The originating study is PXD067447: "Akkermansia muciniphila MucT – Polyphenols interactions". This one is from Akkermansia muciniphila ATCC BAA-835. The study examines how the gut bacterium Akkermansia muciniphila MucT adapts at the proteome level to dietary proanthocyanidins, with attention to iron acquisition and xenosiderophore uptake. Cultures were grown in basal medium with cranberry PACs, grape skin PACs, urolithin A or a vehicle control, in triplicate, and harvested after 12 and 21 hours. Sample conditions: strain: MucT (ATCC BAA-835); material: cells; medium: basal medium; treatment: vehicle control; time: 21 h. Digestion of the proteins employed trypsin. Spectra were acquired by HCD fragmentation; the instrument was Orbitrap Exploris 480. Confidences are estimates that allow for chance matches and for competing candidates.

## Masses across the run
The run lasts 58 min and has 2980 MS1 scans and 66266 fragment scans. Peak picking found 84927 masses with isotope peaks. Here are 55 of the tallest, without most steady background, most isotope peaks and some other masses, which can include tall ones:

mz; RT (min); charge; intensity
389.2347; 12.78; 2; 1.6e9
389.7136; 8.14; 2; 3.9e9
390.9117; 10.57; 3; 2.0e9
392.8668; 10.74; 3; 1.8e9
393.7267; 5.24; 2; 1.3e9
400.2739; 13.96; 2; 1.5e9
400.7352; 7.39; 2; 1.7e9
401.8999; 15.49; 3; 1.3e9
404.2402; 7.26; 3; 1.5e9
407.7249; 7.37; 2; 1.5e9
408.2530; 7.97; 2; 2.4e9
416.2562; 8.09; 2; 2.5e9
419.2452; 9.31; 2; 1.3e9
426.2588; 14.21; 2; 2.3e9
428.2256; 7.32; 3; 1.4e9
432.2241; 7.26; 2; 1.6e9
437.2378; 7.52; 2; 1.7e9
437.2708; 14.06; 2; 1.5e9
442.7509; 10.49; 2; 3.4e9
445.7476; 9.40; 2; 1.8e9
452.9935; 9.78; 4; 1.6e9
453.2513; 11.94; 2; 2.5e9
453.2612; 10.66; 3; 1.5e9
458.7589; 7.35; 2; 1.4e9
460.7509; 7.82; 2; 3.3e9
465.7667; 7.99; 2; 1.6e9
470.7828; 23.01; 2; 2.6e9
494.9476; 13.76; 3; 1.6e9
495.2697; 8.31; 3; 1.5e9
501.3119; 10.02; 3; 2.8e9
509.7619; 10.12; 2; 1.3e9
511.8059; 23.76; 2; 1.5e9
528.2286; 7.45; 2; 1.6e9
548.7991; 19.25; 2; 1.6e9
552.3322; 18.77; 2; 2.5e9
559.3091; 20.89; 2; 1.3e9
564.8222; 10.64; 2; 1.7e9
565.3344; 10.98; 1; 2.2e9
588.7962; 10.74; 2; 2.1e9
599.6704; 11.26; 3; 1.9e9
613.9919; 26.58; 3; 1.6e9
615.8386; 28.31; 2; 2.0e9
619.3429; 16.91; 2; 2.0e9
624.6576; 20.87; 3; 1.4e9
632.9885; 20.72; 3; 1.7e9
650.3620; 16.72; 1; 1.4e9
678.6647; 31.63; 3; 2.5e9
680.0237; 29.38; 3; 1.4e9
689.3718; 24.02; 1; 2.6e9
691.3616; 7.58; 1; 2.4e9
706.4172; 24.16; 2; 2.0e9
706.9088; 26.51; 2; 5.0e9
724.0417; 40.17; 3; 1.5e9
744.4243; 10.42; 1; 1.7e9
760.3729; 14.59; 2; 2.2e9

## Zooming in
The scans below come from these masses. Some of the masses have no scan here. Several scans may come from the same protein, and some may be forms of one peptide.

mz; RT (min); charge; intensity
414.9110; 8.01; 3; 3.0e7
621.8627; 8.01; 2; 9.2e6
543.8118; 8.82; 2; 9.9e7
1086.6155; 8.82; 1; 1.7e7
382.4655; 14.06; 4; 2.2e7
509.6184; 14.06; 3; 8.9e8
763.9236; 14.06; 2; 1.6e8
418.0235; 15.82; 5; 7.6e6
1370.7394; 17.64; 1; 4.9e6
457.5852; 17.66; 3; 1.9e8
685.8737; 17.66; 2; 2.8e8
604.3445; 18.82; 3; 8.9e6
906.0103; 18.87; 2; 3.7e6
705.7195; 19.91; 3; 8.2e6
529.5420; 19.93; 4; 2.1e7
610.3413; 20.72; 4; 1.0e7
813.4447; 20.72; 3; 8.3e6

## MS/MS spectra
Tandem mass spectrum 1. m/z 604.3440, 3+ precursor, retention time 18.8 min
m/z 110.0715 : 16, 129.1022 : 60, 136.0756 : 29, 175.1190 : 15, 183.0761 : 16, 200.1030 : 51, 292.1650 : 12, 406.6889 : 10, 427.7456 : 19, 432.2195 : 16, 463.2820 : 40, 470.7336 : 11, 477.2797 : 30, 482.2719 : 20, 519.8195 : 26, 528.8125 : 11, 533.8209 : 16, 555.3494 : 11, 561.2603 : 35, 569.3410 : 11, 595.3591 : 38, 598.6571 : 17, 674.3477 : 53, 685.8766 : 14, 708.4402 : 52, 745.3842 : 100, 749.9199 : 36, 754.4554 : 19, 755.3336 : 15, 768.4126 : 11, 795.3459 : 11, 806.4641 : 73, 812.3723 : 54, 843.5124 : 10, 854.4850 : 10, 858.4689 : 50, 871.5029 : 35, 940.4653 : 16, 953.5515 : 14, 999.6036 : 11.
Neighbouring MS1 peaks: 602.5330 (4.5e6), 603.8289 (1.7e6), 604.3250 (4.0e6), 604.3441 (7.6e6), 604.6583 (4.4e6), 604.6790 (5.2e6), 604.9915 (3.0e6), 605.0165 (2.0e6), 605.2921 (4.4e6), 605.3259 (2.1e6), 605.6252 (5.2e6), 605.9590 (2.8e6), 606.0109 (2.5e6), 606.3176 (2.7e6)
Peptide: AQIKRQEVIALEQER, 0.99
Explained peaks:
m/z 110.0715 : 16 = ?, 129.1022 : 60 = ?, 136.0756 : 29 = ?, 175.1190 : 15 = y1, 183.0761 : 16 = b2-NH3, 200.1030 : 51 = b2, 292.1650 : 12 = ?, 406.6889 : 10 = ?, 427.7456 : 19 = b7^2, 432.2195 : 16 = y3, 463.2820 : 40 = ?, 470.7336 : 11 = ?, 477.2797 : 30 = b8^2, 482.2719 : 20 = ?, 519.8195 : 26 = ?, 528.8125 : 11 = ?, 533.8209 : 16 = b9^2, 555.3494 : 11 = ?, 561.2603 : 35 = y4, 569.3410 : 11 = b10^2, 595.3591 : 38 = ?, 598.6571 : 17 = ?, 674.3477 : 53 = y5, 685.8766 : 14 = y11^2, 708.4402 : 52 = ?, 745.3842 : 100 = y6, 749.9199 : 36 = y12^2, 754.4554 : 19 = ?, 755.3336 : 15 = ?, 768.4126 : 11 = ?, 795.3459 : 11 = ?, 806.4641 : 73 = y13^2, 812.3723 : 54 = ?, 843.5124 : 10 = ?, 854.4850 : 10 = b7, 858.4689 : 50 = y7, 871.5029 : 35 = ?, 940.4653 : 16 = ?, 953.5515 : 14 = b8, 999.6036 : 11 = ?.
Another precursor seems to contribute: LRPDLIYKGPMNHEK (3+, m/z 604.33): 482.2719 = b4 | 595.3591 = b5 | 708.4402 = b6 | 812.3723 = y7 | 871.5029 = b7 | 940.4653 = y8 | 999.6036 = b8

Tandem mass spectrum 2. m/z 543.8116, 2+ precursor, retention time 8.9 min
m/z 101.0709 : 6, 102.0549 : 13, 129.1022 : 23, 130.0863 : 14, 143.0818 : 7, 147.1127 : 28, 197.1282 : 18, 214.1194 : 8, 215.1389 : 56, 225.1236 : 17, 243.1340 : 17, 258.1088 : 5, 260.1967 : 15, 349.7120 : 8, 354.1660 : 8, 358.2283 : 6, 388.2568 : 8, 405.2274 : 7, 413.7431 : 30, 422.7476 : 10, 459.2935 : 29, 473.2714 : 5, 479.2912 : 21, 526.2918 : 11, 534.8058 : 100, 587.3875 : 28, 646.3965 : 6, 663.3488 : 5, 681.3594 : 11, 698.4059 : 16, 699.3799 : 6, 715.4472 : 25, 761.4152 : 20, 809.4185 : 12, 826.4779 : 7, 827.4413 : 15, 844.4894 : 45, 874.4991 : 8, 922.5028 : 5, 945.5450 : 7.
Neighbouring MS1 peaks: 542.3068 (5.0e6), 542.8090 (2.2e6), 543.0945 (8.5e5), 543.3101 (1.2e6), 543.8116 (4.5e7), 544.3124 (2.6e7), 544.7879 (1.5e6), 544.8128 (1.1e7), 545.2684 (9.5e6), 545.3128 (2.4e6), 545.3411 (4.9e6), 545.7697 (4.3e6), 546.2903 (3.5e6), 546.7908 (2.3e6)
Peptide: ELEQKAQIK, 0.99
Explained peaks:
m/z 101.0709 : 6 = imm. Q, 102.0549 : 13 = a1, 129.1022 : 23 = y1-H2O, 130.0863 : 14 = y1-NH3, 143.0818 : 7 = ?, 147.1127 : 28 = y1, 197.1282 : 18 = ?, 214.1194 : 8 = ?, 215.1389 : 56 = a2, 225.1236 : 17 = b2-H2O, 243.1340 : 17 = b2, 258.1088 : 5 = int. EQ, 260.1967 : 15 = y2, 349.7120 : 8 = y6-NH3^2, 354.1660 : 8 = b3-H2O, 358.2283 : 6 = y6^2, 388.2568 : 8 = y3, 405.2274 : 7 = ?, 413.7431 : 30 = y7-H2O^2, 422.7476 : 10 = y7^2, 459.2935 : 29 = y4, 473.2714 : 5 = ?, 479.2912 : 21 = y8^2, 526.2918 : 11 = ?, 534.8058 : 100 = prec-H2O^2, 587.3875 : 28 = y5, 646.3965 : 6 = ?, 663.3488 : 5 = ?, 681.3594 : 11 = b6-H2O, 698.4059 : 16 = ?, 699.3799 : 6 = ?, 715.4472 : 25 = y6, 761.4152 : 20 = ?, 809.4185 : 12 = b7-H2O, 826.4779 : 7 = y7-H2O, 827.4413 : 15 = ?, 844.4894 : 45 = y7, 874.4991 : 8 = ?, 922.5028 : 5 = b8-H2O, 945.5450 : 7 = ?.

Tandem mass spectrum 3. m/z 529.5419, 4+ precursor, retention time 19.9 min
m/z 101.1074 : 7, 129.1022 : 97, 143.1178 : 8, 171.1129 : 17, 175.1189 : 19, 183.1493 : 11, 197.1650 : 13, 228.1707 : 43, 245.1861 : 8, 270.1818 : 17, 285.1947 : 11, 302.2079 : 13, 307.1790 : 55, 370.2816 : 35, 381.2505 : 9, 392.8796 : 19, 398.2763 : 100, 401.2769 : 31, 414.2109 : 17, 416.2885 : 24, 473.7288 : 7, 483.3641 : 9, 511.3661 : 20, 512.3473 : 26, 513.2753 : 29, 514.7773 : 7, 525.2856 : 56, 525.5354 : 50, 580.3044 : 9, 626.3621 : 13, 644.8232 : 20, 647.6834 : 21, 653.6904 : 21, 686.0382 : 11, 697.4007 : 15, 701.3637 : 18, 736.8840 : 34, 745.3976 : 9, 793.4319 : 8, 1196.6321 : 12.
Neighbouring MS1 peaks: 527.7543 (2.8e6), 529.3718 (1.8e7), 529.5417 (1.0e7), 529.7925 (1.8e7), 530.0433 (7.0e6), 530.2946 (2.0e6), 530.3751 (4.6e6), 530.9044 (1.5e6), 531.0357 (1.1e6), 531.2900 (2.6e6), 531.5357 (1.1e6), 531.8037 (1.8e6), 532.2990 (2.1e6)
Peptide: RQEVIALEQERRGFVER, 0.99
Explained peaks:
m/z 101.1074 : 7 = ?, 129.1022 : 97 = ?, 143.1178 : 8 = ?, 171.1129 : 17 = ?, 175.1189 : 19 = y1, 183.1493 : 11 = ?, 197.1650 : 13 = ?, 228.1707 : 43 = ?, 245.1861 : 8 = ?, 270.1818 : 17 = ?, 285.1947 : 11 = ?, 302.2079 : 13 = ?, 307.1790 : 55 = y7^3, 370.2816 : 35 = ?, 381.2505 : 9 = ?, 392.8796 : 19 = y9^3, 398.2763 : 100 = ?, 401.2769 : 31 = ?, 414.2109 : 17 = b3, 416.2885 : 24 = ?, 473.7288 : 7 = ?, 483.3641 : 9 = ?, 511.3661 : 20 = ?, 512.3473 : 26 = ?, 513.2753 : 29 = b4, 514.7773 : 7 = ?, 525.2856 : 56 = prec-NH3^4, 525.5354 : 50 = prec-NH3^4+i, 580.3044 : 9 = y9-NH3^2, 626.3621 : 13 = b5, 644.8232 : 20 = y10-NH3^2, 647.6834 : 21 = b16^3, 653.6904 : 21 = y16^3, 686.0382 : 11 = ?, 697.4007 : 15 = b6, 701.3637 : 18 = y11-NH3^2, 736.8840 : 34 = y12-NH3^2, 745.3976 : 9 = y12^2, 793.4319 : 8 = y13-NH3^2, 1196.6321 : 12 = b10.

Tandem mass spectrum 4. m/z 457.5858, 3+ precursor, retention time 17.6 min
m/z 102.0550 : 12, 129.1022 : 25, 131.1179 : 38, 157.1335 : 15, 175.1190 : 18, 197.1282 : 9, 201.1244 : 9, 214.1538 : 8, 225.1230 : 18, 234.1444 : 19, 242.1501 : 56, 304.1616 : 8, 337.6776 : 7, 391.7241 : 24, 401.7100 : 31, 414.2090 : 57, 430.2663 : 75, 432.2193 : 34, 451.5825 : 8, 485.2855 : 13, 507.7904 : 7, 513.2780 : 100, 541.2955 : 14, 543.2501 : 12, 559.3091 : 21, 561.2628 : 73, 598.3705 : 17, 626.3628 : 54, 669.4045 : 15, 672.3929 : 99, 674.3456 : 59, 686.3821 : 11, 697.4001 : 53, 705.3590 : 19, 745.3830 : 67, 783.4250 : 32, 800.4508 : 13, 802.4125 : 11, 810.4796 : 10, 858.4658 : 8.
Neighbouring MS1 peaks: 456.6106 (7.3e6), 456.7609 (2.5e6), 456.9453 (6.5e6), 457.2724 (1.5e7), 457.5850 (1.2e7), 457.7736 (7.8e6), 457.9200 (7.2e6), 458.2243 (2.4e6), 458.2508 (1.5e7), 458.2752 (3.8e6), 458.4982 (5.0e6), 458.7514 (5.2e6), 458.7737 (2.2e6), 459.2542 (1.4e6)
Relative to scan 1, this peptide measures about 440.27 Da lighter. Recurring here: that scan's y1, y3, y4, y5, y6 and y7. Moved by the same mass: that scan's b7 to 414.2090 (b3 here), b8 to 513.2780 (b4 here).
Peptide: RQEVIALEQER, 0.99
Explained peaks:
m/z 102.0550 : 12 = imm. E, 129.1022 : 25 = ?, 131.1179 : 38 = ?, 157.1335 : 15 = ?, 175.1190 : 18 = y1, 197.1282 : 9 = ?, 201.1244 : 9 = ?, 214.1538 : 8 = ?, 225.1230 : 18 = ?, 234.1444 : 19 = ?, 242.1501 : 56 = ?, 304.1616 : 8 = y2, 337.6776 : 7 = y5^2, 391.7241 : 24 = ?, 401.7100 : 31 = ?, 414.2090 : 57 = b3, 430.2663 : 75 = ?, 432.2193 : 34 = y3, 451.5825 : 8 = prec-H2O^3, 485.2855 : 13 = a4, 507.7904 : 7 = ?, 513.2780 : 100 = b4, 541.2955 : 14 = ?, 543.2501 : 12 = y4-H2O, 559.3091 : 21 = ?, 561.2628 : 73 = y4, 598.3705 : 17 = a5, 626.3628 : 54 = b5, 669.4045 : 15 = a6, 672.3929 : 99 = ?, 674.3456 : 59 = y5, 686.3821 : 11 = ?, 697.4001 : 53 = b6, 705.3590 : 19 = ?, 745.3830 : 67 = y6, 783.4250 : 32 = ?, 800.4508 : 13 = ?, 802.4125 : 11 = ?, 810.4796 : 10 = b7, 858.4658 : 8 = y7.
Another precursor seems to contribute: LQIEPVSK (2+, m/z 457.27): 234.1444 = y2 | 242.1501 = b2 | 430.2663 = y4 | 559.3091 = y5 | 672.3929 = y6 | 800.4508 = y7

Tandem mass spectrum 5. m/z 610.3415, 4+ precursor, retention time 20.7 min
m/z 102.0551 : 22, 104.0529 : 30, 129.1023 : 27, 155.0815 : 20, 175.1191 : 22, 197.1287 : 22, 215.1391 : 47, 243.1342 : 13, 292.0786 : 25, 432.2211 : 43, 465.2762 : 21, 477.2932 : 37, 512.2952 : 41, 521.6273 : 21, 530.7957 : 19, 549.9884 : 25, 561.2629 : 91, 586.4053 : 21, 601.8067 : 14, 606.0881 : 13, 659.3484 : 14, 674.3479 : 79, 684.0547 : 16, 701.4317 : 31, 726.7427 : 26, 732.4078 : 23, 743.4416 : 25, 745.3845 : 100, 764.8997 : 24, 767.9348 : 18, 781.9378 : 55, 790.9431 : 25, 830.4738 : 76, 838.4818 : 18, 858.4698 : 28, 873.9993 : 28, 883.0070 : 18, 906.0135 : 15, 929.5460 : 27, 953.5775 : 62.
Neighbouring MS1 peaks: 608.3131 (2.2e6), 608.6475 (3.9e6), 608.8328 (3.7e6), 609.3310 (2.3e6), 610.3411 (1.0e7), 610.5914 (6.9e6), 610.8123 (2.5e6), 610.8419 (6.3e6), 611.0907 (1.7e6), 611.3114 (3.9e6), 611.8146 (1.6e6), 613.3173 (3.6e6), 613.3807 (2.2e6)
Compared with scan 1, the neutral mass is about 627.33 Da heavier. Shared peaks include that scan's y1, y3, y4, y5, y6 and y7. Moved by the same mass, divided by the ion's charge: scan 1's b8^2 to 790.9431 (b13^2 here), b10^2 to 883.0070 (b15^2 here).
Peptide: ELEQKAQIKRQEVIALEQER, 0.90
Explained peaks:
m/z 102.0551 : 22 = a1, 104.0529 : 30 = ?, 129.1023 : 27 = ?, 155.0815 : 20 = ?, 175.1191 : 22 = y1, 197.1287 : 22 = ?, 215.1391 : 47 = a2, 243.1342 : 13 = b2, 292.0786 : 25 = ?, 432.2211 : 43 = y3, 465.2762 : 21 = ?, 477.2932 : 37 = ?, 512.2952 : 41 = ?, 521.6273 : 21 = ?, 530.7957 : 19 = ?, 549.9884 : 25 = ?, 561.2629 : 91 = y4, 586.4053 : 21 = ?, 601.8067 : 14 = ?, 606.0881 : 13 = prec-NH3^4, 659.3484 : 14 = ?, 674.3479 : 79 = y5, 684.0547 : 16 = ?, 701.4317 : 31 = ?, 726.7427 : 26 = ?, 732.4078 : 23 = b12-H2O^2, 743.4416 : 25 = ?, 745.3845 : 100 = y6, 764.8997 : 24 = ?, 767.9348 : 18 = ?, 781.9378 : 55 = b13-H2O^2, 790.9431 : 25 = b13^2, 830.4738 : 76 = ?, 838.4818 : 18 = b14-H2O^2, 858.4698 : 28 = y7, 873.9993 : 28 = b15-H2O^2, 883.0070 : 18 = b15^2, 906.0135 : 15 = y15^2, 929.5460 : 27 = ?, 953.5775 : 62 = ?.

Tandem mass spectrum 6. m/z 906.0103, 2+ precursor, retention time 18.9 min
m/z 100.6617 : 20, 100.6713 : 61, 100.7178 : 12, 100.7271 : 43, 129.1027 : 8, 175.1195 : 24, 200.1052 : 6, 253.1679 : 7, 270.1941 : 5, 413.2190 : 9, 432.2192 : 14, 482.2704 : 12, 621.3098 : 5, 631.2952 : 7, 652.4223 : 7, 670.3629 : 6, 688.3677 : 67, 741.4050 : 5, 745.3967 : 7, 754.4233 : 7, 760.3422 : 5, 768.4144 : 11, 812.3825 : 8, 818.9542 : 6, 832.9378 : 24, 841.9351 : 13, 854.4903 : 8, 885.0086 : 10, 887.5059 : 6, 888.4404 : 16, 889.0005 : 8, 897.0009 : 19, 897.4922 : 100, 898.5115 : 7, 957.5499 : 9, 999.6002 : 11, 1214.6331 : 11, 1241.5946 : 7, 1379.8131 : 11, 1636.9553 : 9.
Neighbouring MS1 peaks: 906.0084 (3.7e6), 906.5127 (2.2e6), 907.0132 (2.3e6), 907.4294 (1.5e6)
The same neutral mass as scan 1, in a different charge state and at about the same time. The peaks in common include that scan's b2, b7, y1, y3 and y6.
Peptide: AQIKRQEVIALEQER, 0.99
Explained peaks:
m/z 100.6617 : 20 = ?, 100.6713 : 61 = ?, 100.7178 : 12 = ?, 100.7271 : 43 = ?, 129.1027 : 8 = ?, 175.1195 : 24 = y1, 200.1052 : 6 = b2, 253.1679 : 7 = ?, 270.1941 : 5 = ?, 413.2190 : 9 = ?, 432.2192 : 14 = y3, 482.2704 : 12 = ?, 621.3098 : 5 = ?, 631.2952 : 7 = ?, 652.4223 : 7 = ?, 670.3629 : 6 = ?, 688.3677 : 67 = ?, 741.4050 : 5 = y12-NH3^2, 745.3967 : 7 = y6, 754.4233 : 7 = b13^2, 760.3422 : 5 = ?, 768.4144 : 11 = ?, 812.3825 : 8 = ?, 818.9542 : 6 = b14^2, 832.9378 : 24 = ?, 841.9351 : 13 = ?, 854.4903 : 8 = b7, 885.0086 : 10 = ?, 887.5059 : 6 = ?, 888.4404 : 16 = ?, 889.0005 : 8 = ?, 897.0009 : 19 = prec-H2O^2, 897.4922 : 100 = prec-NH3^2, 898.5115 : 7 = ?, 957.5499 : 9 = y8, 999.6002 : 11 = ?, 1214.6331 : 11 = y10, 1241.5946 : 7 = ?, 1379.8131 : 11 = b12, 1636.9553 : 9 = ?.

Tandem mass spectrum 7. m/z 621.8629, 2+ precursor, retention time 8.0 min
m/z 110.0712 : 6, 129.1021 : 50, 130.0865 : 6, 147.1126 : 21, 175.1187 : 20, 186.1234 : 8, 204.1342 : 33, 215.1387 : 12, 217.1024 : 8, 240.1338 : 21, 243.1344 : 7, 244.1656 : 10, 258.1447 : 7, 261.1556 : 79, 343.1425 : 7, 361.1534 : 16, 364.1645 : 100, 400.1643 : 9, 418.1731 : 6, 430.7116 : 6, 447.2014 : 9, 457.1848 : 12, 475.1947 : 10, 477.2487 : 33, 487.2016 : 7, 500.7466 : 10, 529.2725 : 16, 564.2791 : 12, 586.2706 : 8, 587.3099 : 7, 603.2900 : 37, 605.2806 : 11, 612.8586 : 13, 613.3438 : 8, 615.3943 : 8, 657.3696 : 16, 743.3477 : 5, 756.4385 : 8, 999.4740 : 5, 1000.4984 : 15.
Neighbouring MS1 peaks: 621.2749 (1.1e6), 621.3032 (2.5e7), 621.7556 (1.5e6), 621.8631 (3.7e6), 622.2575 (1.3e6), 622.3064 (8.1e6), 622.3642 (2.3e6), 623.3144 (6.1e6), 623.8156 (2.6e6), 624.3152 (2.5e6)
Peptide: ELEQKAQIKR, 0.70; KEKLAADNVVR, 0.05; other, 0.25
The evidence is split between these peptides.
Explained peaks for the leading candidate:
m/z 110.0712 : 6 = ?, 129.1021 : 50 = ?, 130.0865 : 6 = ?, 147.1126 : 21 = ?, 175.1187 : 20 = y1, 186.1234 : 8 = ?, 204.1342 : 33 = ?, 215.1387 : 12 = a2, 217.1024 : 8 = ?, 240.1338 : 21 = ?, 243.1344 : 7 = b2, 244.1656 : 10 = ?, 258.1447 : 7 = ?, 261.1556 : 79 = ?, 343.1425 : 7 = ?, 361.1534 : 16 = ?, 364.1645 : 100 = ?, 400.1643 : 9 = ?, 418.1731 : 6 = ?, 430.7116 : 6 = ?, 447.2014 : 9 = ?, 457.1848 : 12 = ?, 475.1947 : 10 = ?, 477.2487 : 33 = ?, 487.2016 : 7 = ?, 500.7466 : 10 = ?, 529.2725 : 16 = ?, 564.2791 : 12 = ?, 586.2706 : 8 = ?, 587.3099 : 7 = ?, 603.2900 : 37 = ?, 605.2806 : 11 = ?, 612.8586 : 13 = prec-H2O^2, 613.3438 : 8 = prec-NH3^2, 615.3943 : 8 = y5, 657.3696 : 16 = ?, 743.3477 : 5 = ?, 756.4385 : 8 = ?, 999.4740 : 5 = ?, 1000.4984 : 15 = ?.
Another precursor seems to contribute: LEDEVKGGGNPK (2+, m/z 621.82): 147.1126 = y1 | 244.1656 = y2 | 487.2016 = b4 | 529.2725 = y6 | 586.2706 = b5 | 657.3696 = y7 | 756.4385 = y8 | 999.4740 = b10

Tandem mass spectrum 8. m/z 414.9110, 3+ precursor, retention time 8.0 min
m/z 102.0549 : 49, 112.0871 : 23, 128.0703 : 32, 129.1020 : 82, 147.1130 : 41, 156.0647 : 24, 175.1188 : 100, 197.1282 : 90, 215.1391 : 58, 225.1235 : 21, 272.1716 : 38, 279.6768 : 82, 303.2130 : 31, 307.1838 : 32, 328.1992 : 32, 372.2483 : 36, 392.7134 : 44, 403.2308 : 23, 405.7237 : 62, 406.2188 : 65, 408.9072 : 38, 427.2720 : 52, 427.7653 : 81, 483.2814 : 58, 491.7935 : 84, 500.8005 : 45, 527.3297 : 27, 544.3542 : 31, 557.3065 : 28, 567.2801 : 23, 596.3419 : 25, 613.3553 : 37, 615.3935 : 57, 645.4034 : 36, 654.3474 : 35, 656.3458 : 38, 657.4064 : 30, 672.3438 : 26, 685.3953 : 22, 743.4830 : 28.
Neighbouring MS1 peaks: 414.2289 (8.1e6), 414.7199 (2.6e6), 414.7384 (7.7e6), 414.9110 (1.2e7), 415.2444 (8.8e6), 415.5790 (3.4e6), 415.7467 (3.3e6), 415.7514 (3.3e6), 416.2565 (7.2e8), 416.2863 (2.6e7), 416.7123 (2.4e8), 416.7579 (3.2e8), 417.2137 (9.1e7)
Compared with scan 2, the neutral mass is about 156.10 Da heavier. Shifted by that mass, divided by the ion's charge: scan 2's y1 to 303.2130 (y2 here), y3 to 544.3542 (y4 here), y4 to 615.3935 (y5 here), y5 to 743.4830 (y6 here), y7^2 to 500.8005 (y8^2 here).
Peptide: ELEQKAQIKR, 0.99
Explained peaks:
m/z 102.0549 : 49 = a1, 112.0871 : 23 = imm. R-NH3, 128.0703 : 32 = ?, 129.1020 : 82 = ?, 147.1130 : 41 = ?, 156.0647 : 24 = ?, 175.1188 : 100 = y1, 197.1282 : 90 = ?, 215.1391 : 58 = a2, 225.1235 : 21 = b2-H2O, 272.1716 : 38 = ?, 279.6768 : 82 = ?, 303.2130 : 31 = y2, 307.1838 : 32 = ?, 328.1992 : 32 = int. QKA, 372.2483 : 36 = y6^2, 392.7134 : 44 = ?, 403.2308 : 23 = ?, 405.7237 : 62 = ?, 406.2188 : 65 = ?, 408.9072 : 38 = prec-H2O^3, 427.2720 : 52 = ?, 427.7653 : 81 = y7-NH3^2, 483.2814 : 58 = ?, 491.7935 : 84 = y8-H2O^2, 500.8005 : 45 = y8^2, 527.3297 : 27 = y4-NH3, 544.3542 : 31 = y4, 557.3065 : 28 = ?, 567.2801 : 23 = ?, 596.3419 : 25 = ?, 613.3553 : 37 = ?, 615.3935 : 57 = y5, 645.4034 : 36 = ?, 654.3474 : 35 = ?, 656.3458 : 38 = ?, 657.4064 : 30 = ?, 672.3438 : 26 = ?, 685.3953 : 22 = ?, 743.4830 : 28 = y6.

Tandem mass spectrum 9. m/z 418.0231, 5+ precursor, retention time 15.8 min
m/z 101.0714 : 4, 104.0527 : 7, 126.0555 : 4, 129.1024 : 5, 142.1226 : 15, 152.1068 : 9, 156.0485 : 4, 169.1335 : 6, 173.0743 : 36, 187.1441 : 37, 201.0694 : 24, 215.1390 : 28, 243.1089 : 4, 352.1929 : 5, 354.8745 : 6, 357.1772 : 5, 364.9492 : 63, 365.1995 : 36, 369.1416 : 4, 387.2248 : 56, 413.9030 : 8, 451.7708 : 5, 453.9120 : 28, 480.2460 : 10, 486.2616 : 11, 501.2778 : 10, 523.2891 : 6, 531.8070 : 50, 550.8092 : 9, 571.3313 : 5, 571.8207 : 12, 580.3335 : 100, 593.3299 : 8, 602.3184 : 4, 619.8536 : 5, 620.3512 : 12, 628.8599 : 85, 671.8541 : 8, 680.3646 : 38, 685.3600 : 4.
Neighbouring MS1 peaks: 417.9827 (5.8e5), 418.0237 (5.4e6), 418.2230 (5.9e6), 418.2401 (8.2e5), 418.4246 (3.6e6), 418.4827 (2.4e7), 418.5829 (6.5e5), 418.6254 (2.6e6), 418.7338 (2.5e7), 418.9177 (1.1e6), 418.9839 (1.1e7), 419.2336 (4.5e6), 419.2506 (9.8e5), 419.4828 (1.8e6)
Peptide: LQDPMLNEKDKKELEQK, 0.60; other, 0.40
Explained peaks:
m/z 101.0714 : 4 = imm. Q, 104.0527 : 7 = imm. M, 126.0555 : 4 = ?, 129.1024 : 5 = y1-H2O, 142.1226 : 15 = ?, 152.1068 : 9 = ?, 156.0485 : 4 = ?, 169.1335 : 6 = ?, 173.0743 : 36 = ?, 187.1441 : 37 = ?, 201.0694 : 24 = ?, 215.1390 : 28 = ?, 243.1089 : 4 = ?, 352.1929 : 5 = ?, 354.8745 : 6 = ?, 357.1772 : 5 = b3, 364.9492 : 63 = ?, 365.1995 : 36 = ?, 369.1416 : 4 = ?, 387.2248 : 56 = ?, 413.9030 : 8 = ?, 451.7708 : 5 = y7^2, 453.9120 : 28 = ?, 480.2460 : 10 = ?, 486.2616 : 11 = ?, 501.2778 : 10 = y12^3, 523.2891 : 6 = ?, 531.8070 : 50 = ?, 550.8092 : 9 = ?, 571.3313 : 5 = ?, 571.8207 : 12 = ?, 580.3335 : 100 = ?, 593.3299 : 8 = ?, 602.3184 : 4 = ?, 619.8536 : 5 = ?, 620.3512 : 12 = ?, 628.8599 : 85 = ?, 671.8541 : 8 = ?, 680.3646 : 38 = ?, 685.3600 : 4 = ?.

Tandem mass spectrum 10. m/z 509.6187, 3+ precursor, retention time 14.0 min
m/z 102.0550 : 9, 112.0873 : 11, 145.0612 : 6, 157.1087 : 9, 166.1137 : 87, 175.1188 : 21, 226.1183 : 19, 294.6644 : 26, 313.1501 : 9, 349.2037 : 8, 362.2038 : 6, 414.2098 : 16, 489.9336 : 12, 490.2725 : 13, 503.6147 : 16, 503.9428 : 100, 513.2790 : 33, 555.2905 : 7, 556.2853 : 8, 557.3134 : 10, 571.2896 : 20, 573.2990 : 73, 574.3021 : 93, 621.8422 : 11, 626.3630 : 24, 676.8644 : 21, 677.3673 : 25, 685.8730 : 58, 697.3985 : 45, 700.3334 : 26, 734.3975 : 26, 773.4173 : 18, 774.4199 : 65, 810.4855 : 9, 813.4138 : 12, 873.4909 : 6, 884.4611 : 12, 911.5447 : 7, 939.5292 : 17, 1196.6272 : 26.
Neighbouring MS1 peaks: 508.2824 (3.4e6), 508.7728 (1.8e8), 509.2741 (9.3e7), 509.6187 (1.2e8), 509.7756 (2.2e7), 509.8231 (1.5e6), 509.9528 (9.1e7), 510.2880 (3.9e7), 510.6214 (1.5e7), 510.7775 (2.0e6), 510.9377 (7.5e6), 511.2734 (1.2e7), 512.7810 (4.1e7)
Compared with scan 4, the neutral mass is about 156.10 Da heavier. Shared peaks include that scan's b3, b4, b5, b6, b7 and y1.
Peptide: RQEVIALEQERR, 0.99
Explained peaks:
m/z 102.0550 : 9 = imm. E, 112.0873 : 11 = imm. R-NH3, 145.0612 : 6 = ?, 157.1087 : 9 = y1-H2O, 166.1137 : 87 = y2^2, 175.1188 : 21 = y1, 226.1183 : 19 = ?, 294.6644 : 26 = y4^2, 313.1501 : 9 = ?, 349.2037 : 8 = b6^2, 362.2038 : 6 = ?, 414.2098 : 16 = b3, 489.9336 : 12 = ?, 490.2725 : 13 = ?, 503.6147 : 16 = prec-H2O^3, 503.9428 : 100 = prec-NH3^3, 513.2790 : 33 = b4, 555.2905 : 7 = ?, 556.2853 : 8 = ?, 557.3134 : 10 = ?, 571.2896 : 20 = y4-NH3, 573.2990 : 73 = ?, 574.3021 : 93 = ?, 621.8422 : 11 = y10^2, 626.3630 : 24 = b5, 676.8644 : 21 = b11^2, 677.3673 : 25 = b11^2+i, 685.8730 : 58 = y11^2, 697.3985 : 45 = b6, 700.3334 : 26 = y5-NH3, 734.3975 : 26 = ?, 773.4173 : 18 = ?, 774.4199 : 65 = ?, 810.4855 : 9 = b7, 813.4138 : 12 = y6-NH3, 873.4909 : 6 = ?, 884.4611 : 12 = y7-NH3, 911.5447 : 7 = ?, 939.5292 : 17 = b8, 1196.6272 : 26 = b10.

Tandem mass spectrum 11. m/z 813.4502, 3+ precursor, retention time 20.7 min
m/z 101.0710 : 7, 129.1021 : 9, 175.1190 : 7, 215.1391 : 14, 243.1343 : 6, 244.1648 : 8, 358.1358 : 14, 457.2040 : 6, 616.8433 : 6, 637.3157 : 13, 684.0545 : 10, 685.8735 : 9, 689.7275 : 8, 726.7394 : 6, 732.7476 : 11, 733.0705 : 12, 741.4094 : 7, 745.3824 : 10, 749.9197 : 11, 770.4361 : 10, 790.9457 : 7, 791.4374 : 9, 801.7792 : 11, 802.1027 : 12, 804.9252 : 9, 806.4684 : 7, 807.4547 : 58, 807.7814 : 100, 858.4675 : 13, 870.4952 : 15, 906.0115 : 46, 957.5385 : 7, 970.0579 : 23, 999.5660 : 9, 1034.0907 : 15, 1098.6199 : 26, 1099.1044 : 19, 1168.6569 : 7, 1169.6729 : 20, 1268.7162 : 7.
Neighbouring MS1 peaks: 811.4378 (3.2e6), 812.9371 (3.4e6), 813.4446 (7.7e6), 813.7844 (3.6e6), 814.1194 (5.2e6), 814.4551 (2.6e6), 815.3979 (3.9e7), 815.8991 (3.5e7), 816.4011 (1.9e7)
The same neutral mass as scan 5, in a different charge state and at about the same time. Shared peaks include that scan's b2, b13^2, y1, y6, y7 and y15^2.
Peptide: ELEQKAQIKRQEVIALEQER, 0.99
Explained peaks:
m/z 101.0710 : 7 = imm. Q, 129.1021 : 9 = ?, 175.1190 : 7 = y1, 215.1391 : 14 = a2, 243.1343 : 6 = b2, 244.1648 : 8 = ?, 358.1358 : 14 = ?, 457.2040 : 6 = ?, 616.8433 : 6 = ?, 637.3157 : 13 = ?, 684.0545 : 10 = ?, 685.8735 : 9 = y11^2, 689.7275 : 8 = y17^3, 726.7394 : 6 = ?, 732.7476 : 11 = y18^3, 733.0705 : 12 = ?, 741.4094 : 7 = b12^2, 745.3824 : 10 = y6, 749.9197 : 11 = y12^2, 770.4361 : 10 = y19^3, 790.9457 : 7 = b13^2, 791.4374 : 9 = ?, 801.7792 : 11 = ?, 802.1027 : 12 = ?, 804.9252 : 9 = ?, 806.4684 : 7 = y13^2, 807.4547 : 58 = prec-H2O^3, 807.7814 : 100 = prec-NH3^3, 858.4675 : 13 = y7, 870.4952 : 15 = y14^2, 906.0115 : 46 = y15^2, 957.5385 : 7 = y8, 970.0579 : 23 = y16^2, 999.5660 : 9 = ?, 1034.0907 : 15 = y17^2, 1098.6199 : 26 = y18^2, 1099.1044 : 19 = ?, 1168.6569 : 7 = ?, 1169.6729 : 20 = ?, 1268.7162 : 7 = ?.

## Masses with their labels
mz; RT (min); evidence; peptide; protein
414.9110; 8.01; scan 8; ELEQKAQIKR; Outer membrane chaperone Skp (OmpH) (B2UND1)
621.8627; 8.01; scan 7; ELEQKAQIKR (uncertain); Outer membrane chaperone Skp (OmpH) (B2UND1), if the peptide is right
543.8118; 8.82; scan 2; ELEQKAQIK; Outer membrane chaperone Skp (OmpH) (B2UND1)
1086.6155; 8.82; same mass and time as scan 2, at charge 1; ELEQKAQIK; Outer membrane chaperone Skp (OmpH) (B2UND1)
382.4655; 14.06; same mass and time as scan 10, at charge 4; RQEVIALEQERR; Outer membrane chaperone Skp (OmpH) (B2UND1)
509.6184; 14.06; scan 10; RQEVIALEQERR; Outer membrane chaperone Skp (OmpH) (B2UND1)
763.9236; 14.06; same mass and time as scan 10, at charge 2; RQEVIALEQERR; Outer membrane chaperone Skp (OmpH) (B2UND1)
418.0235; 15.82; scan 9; LQDPMLNEKDKKELEQK (uncertain); Outer membrane chaperone Skp (OmpH) (B2UND1), if the peptide is right
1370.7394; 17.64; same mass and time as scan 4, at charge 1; RQEVIALEQER; Outer membrane chaperone Skp (OmpH) (B2UND1)
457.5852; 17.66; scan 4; RQEVIALEQER; Outer membrane chaperone Skp (OmpH) (B2UND1)
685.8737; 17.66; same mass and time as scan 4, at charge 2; RQEVIALEQER; Outer membrane chaperone Skp (OmpH) (B2UND1)
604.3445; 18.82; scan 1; AQIKRQEVIALEQER; Outer membrane chaperone Skp (OmpH) (B2UND1)
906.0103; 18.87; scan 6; AQIKRQEVIALEQER; Outer membrane chaperone Skp (OmpH) (B2UND1)
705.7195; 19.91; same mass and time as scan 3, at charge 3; RQEVIALEQERRGFVER; Outer membrane chaperone Skp (OmpH) (B2UND1)
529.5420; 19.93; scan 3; RQEVIALEQERRGFVER; Outer membrane chaperone Skp (OmpH) (B2UND1)
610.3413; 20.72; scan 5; ELEQKAQIKRQEVIALEQER; Outer membrane chaperone Skp (OmpH) (B2UND1)
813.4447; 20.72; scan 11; ELEQKAQIKRQEVIALEQER; Outer membrane chaperone Skp (OmpH) (B2UND1)

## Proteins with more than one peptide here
- Scans 1, 2, 3, 4, 5, 6, 8, 10 and 11: 7 peptides of Outer membrane chaperone Skp (OmpH) (Amuc_0405, B2UND1). These scans cover residues 92-117 of its 211 residues. Scans 7 and 9 may belong here too.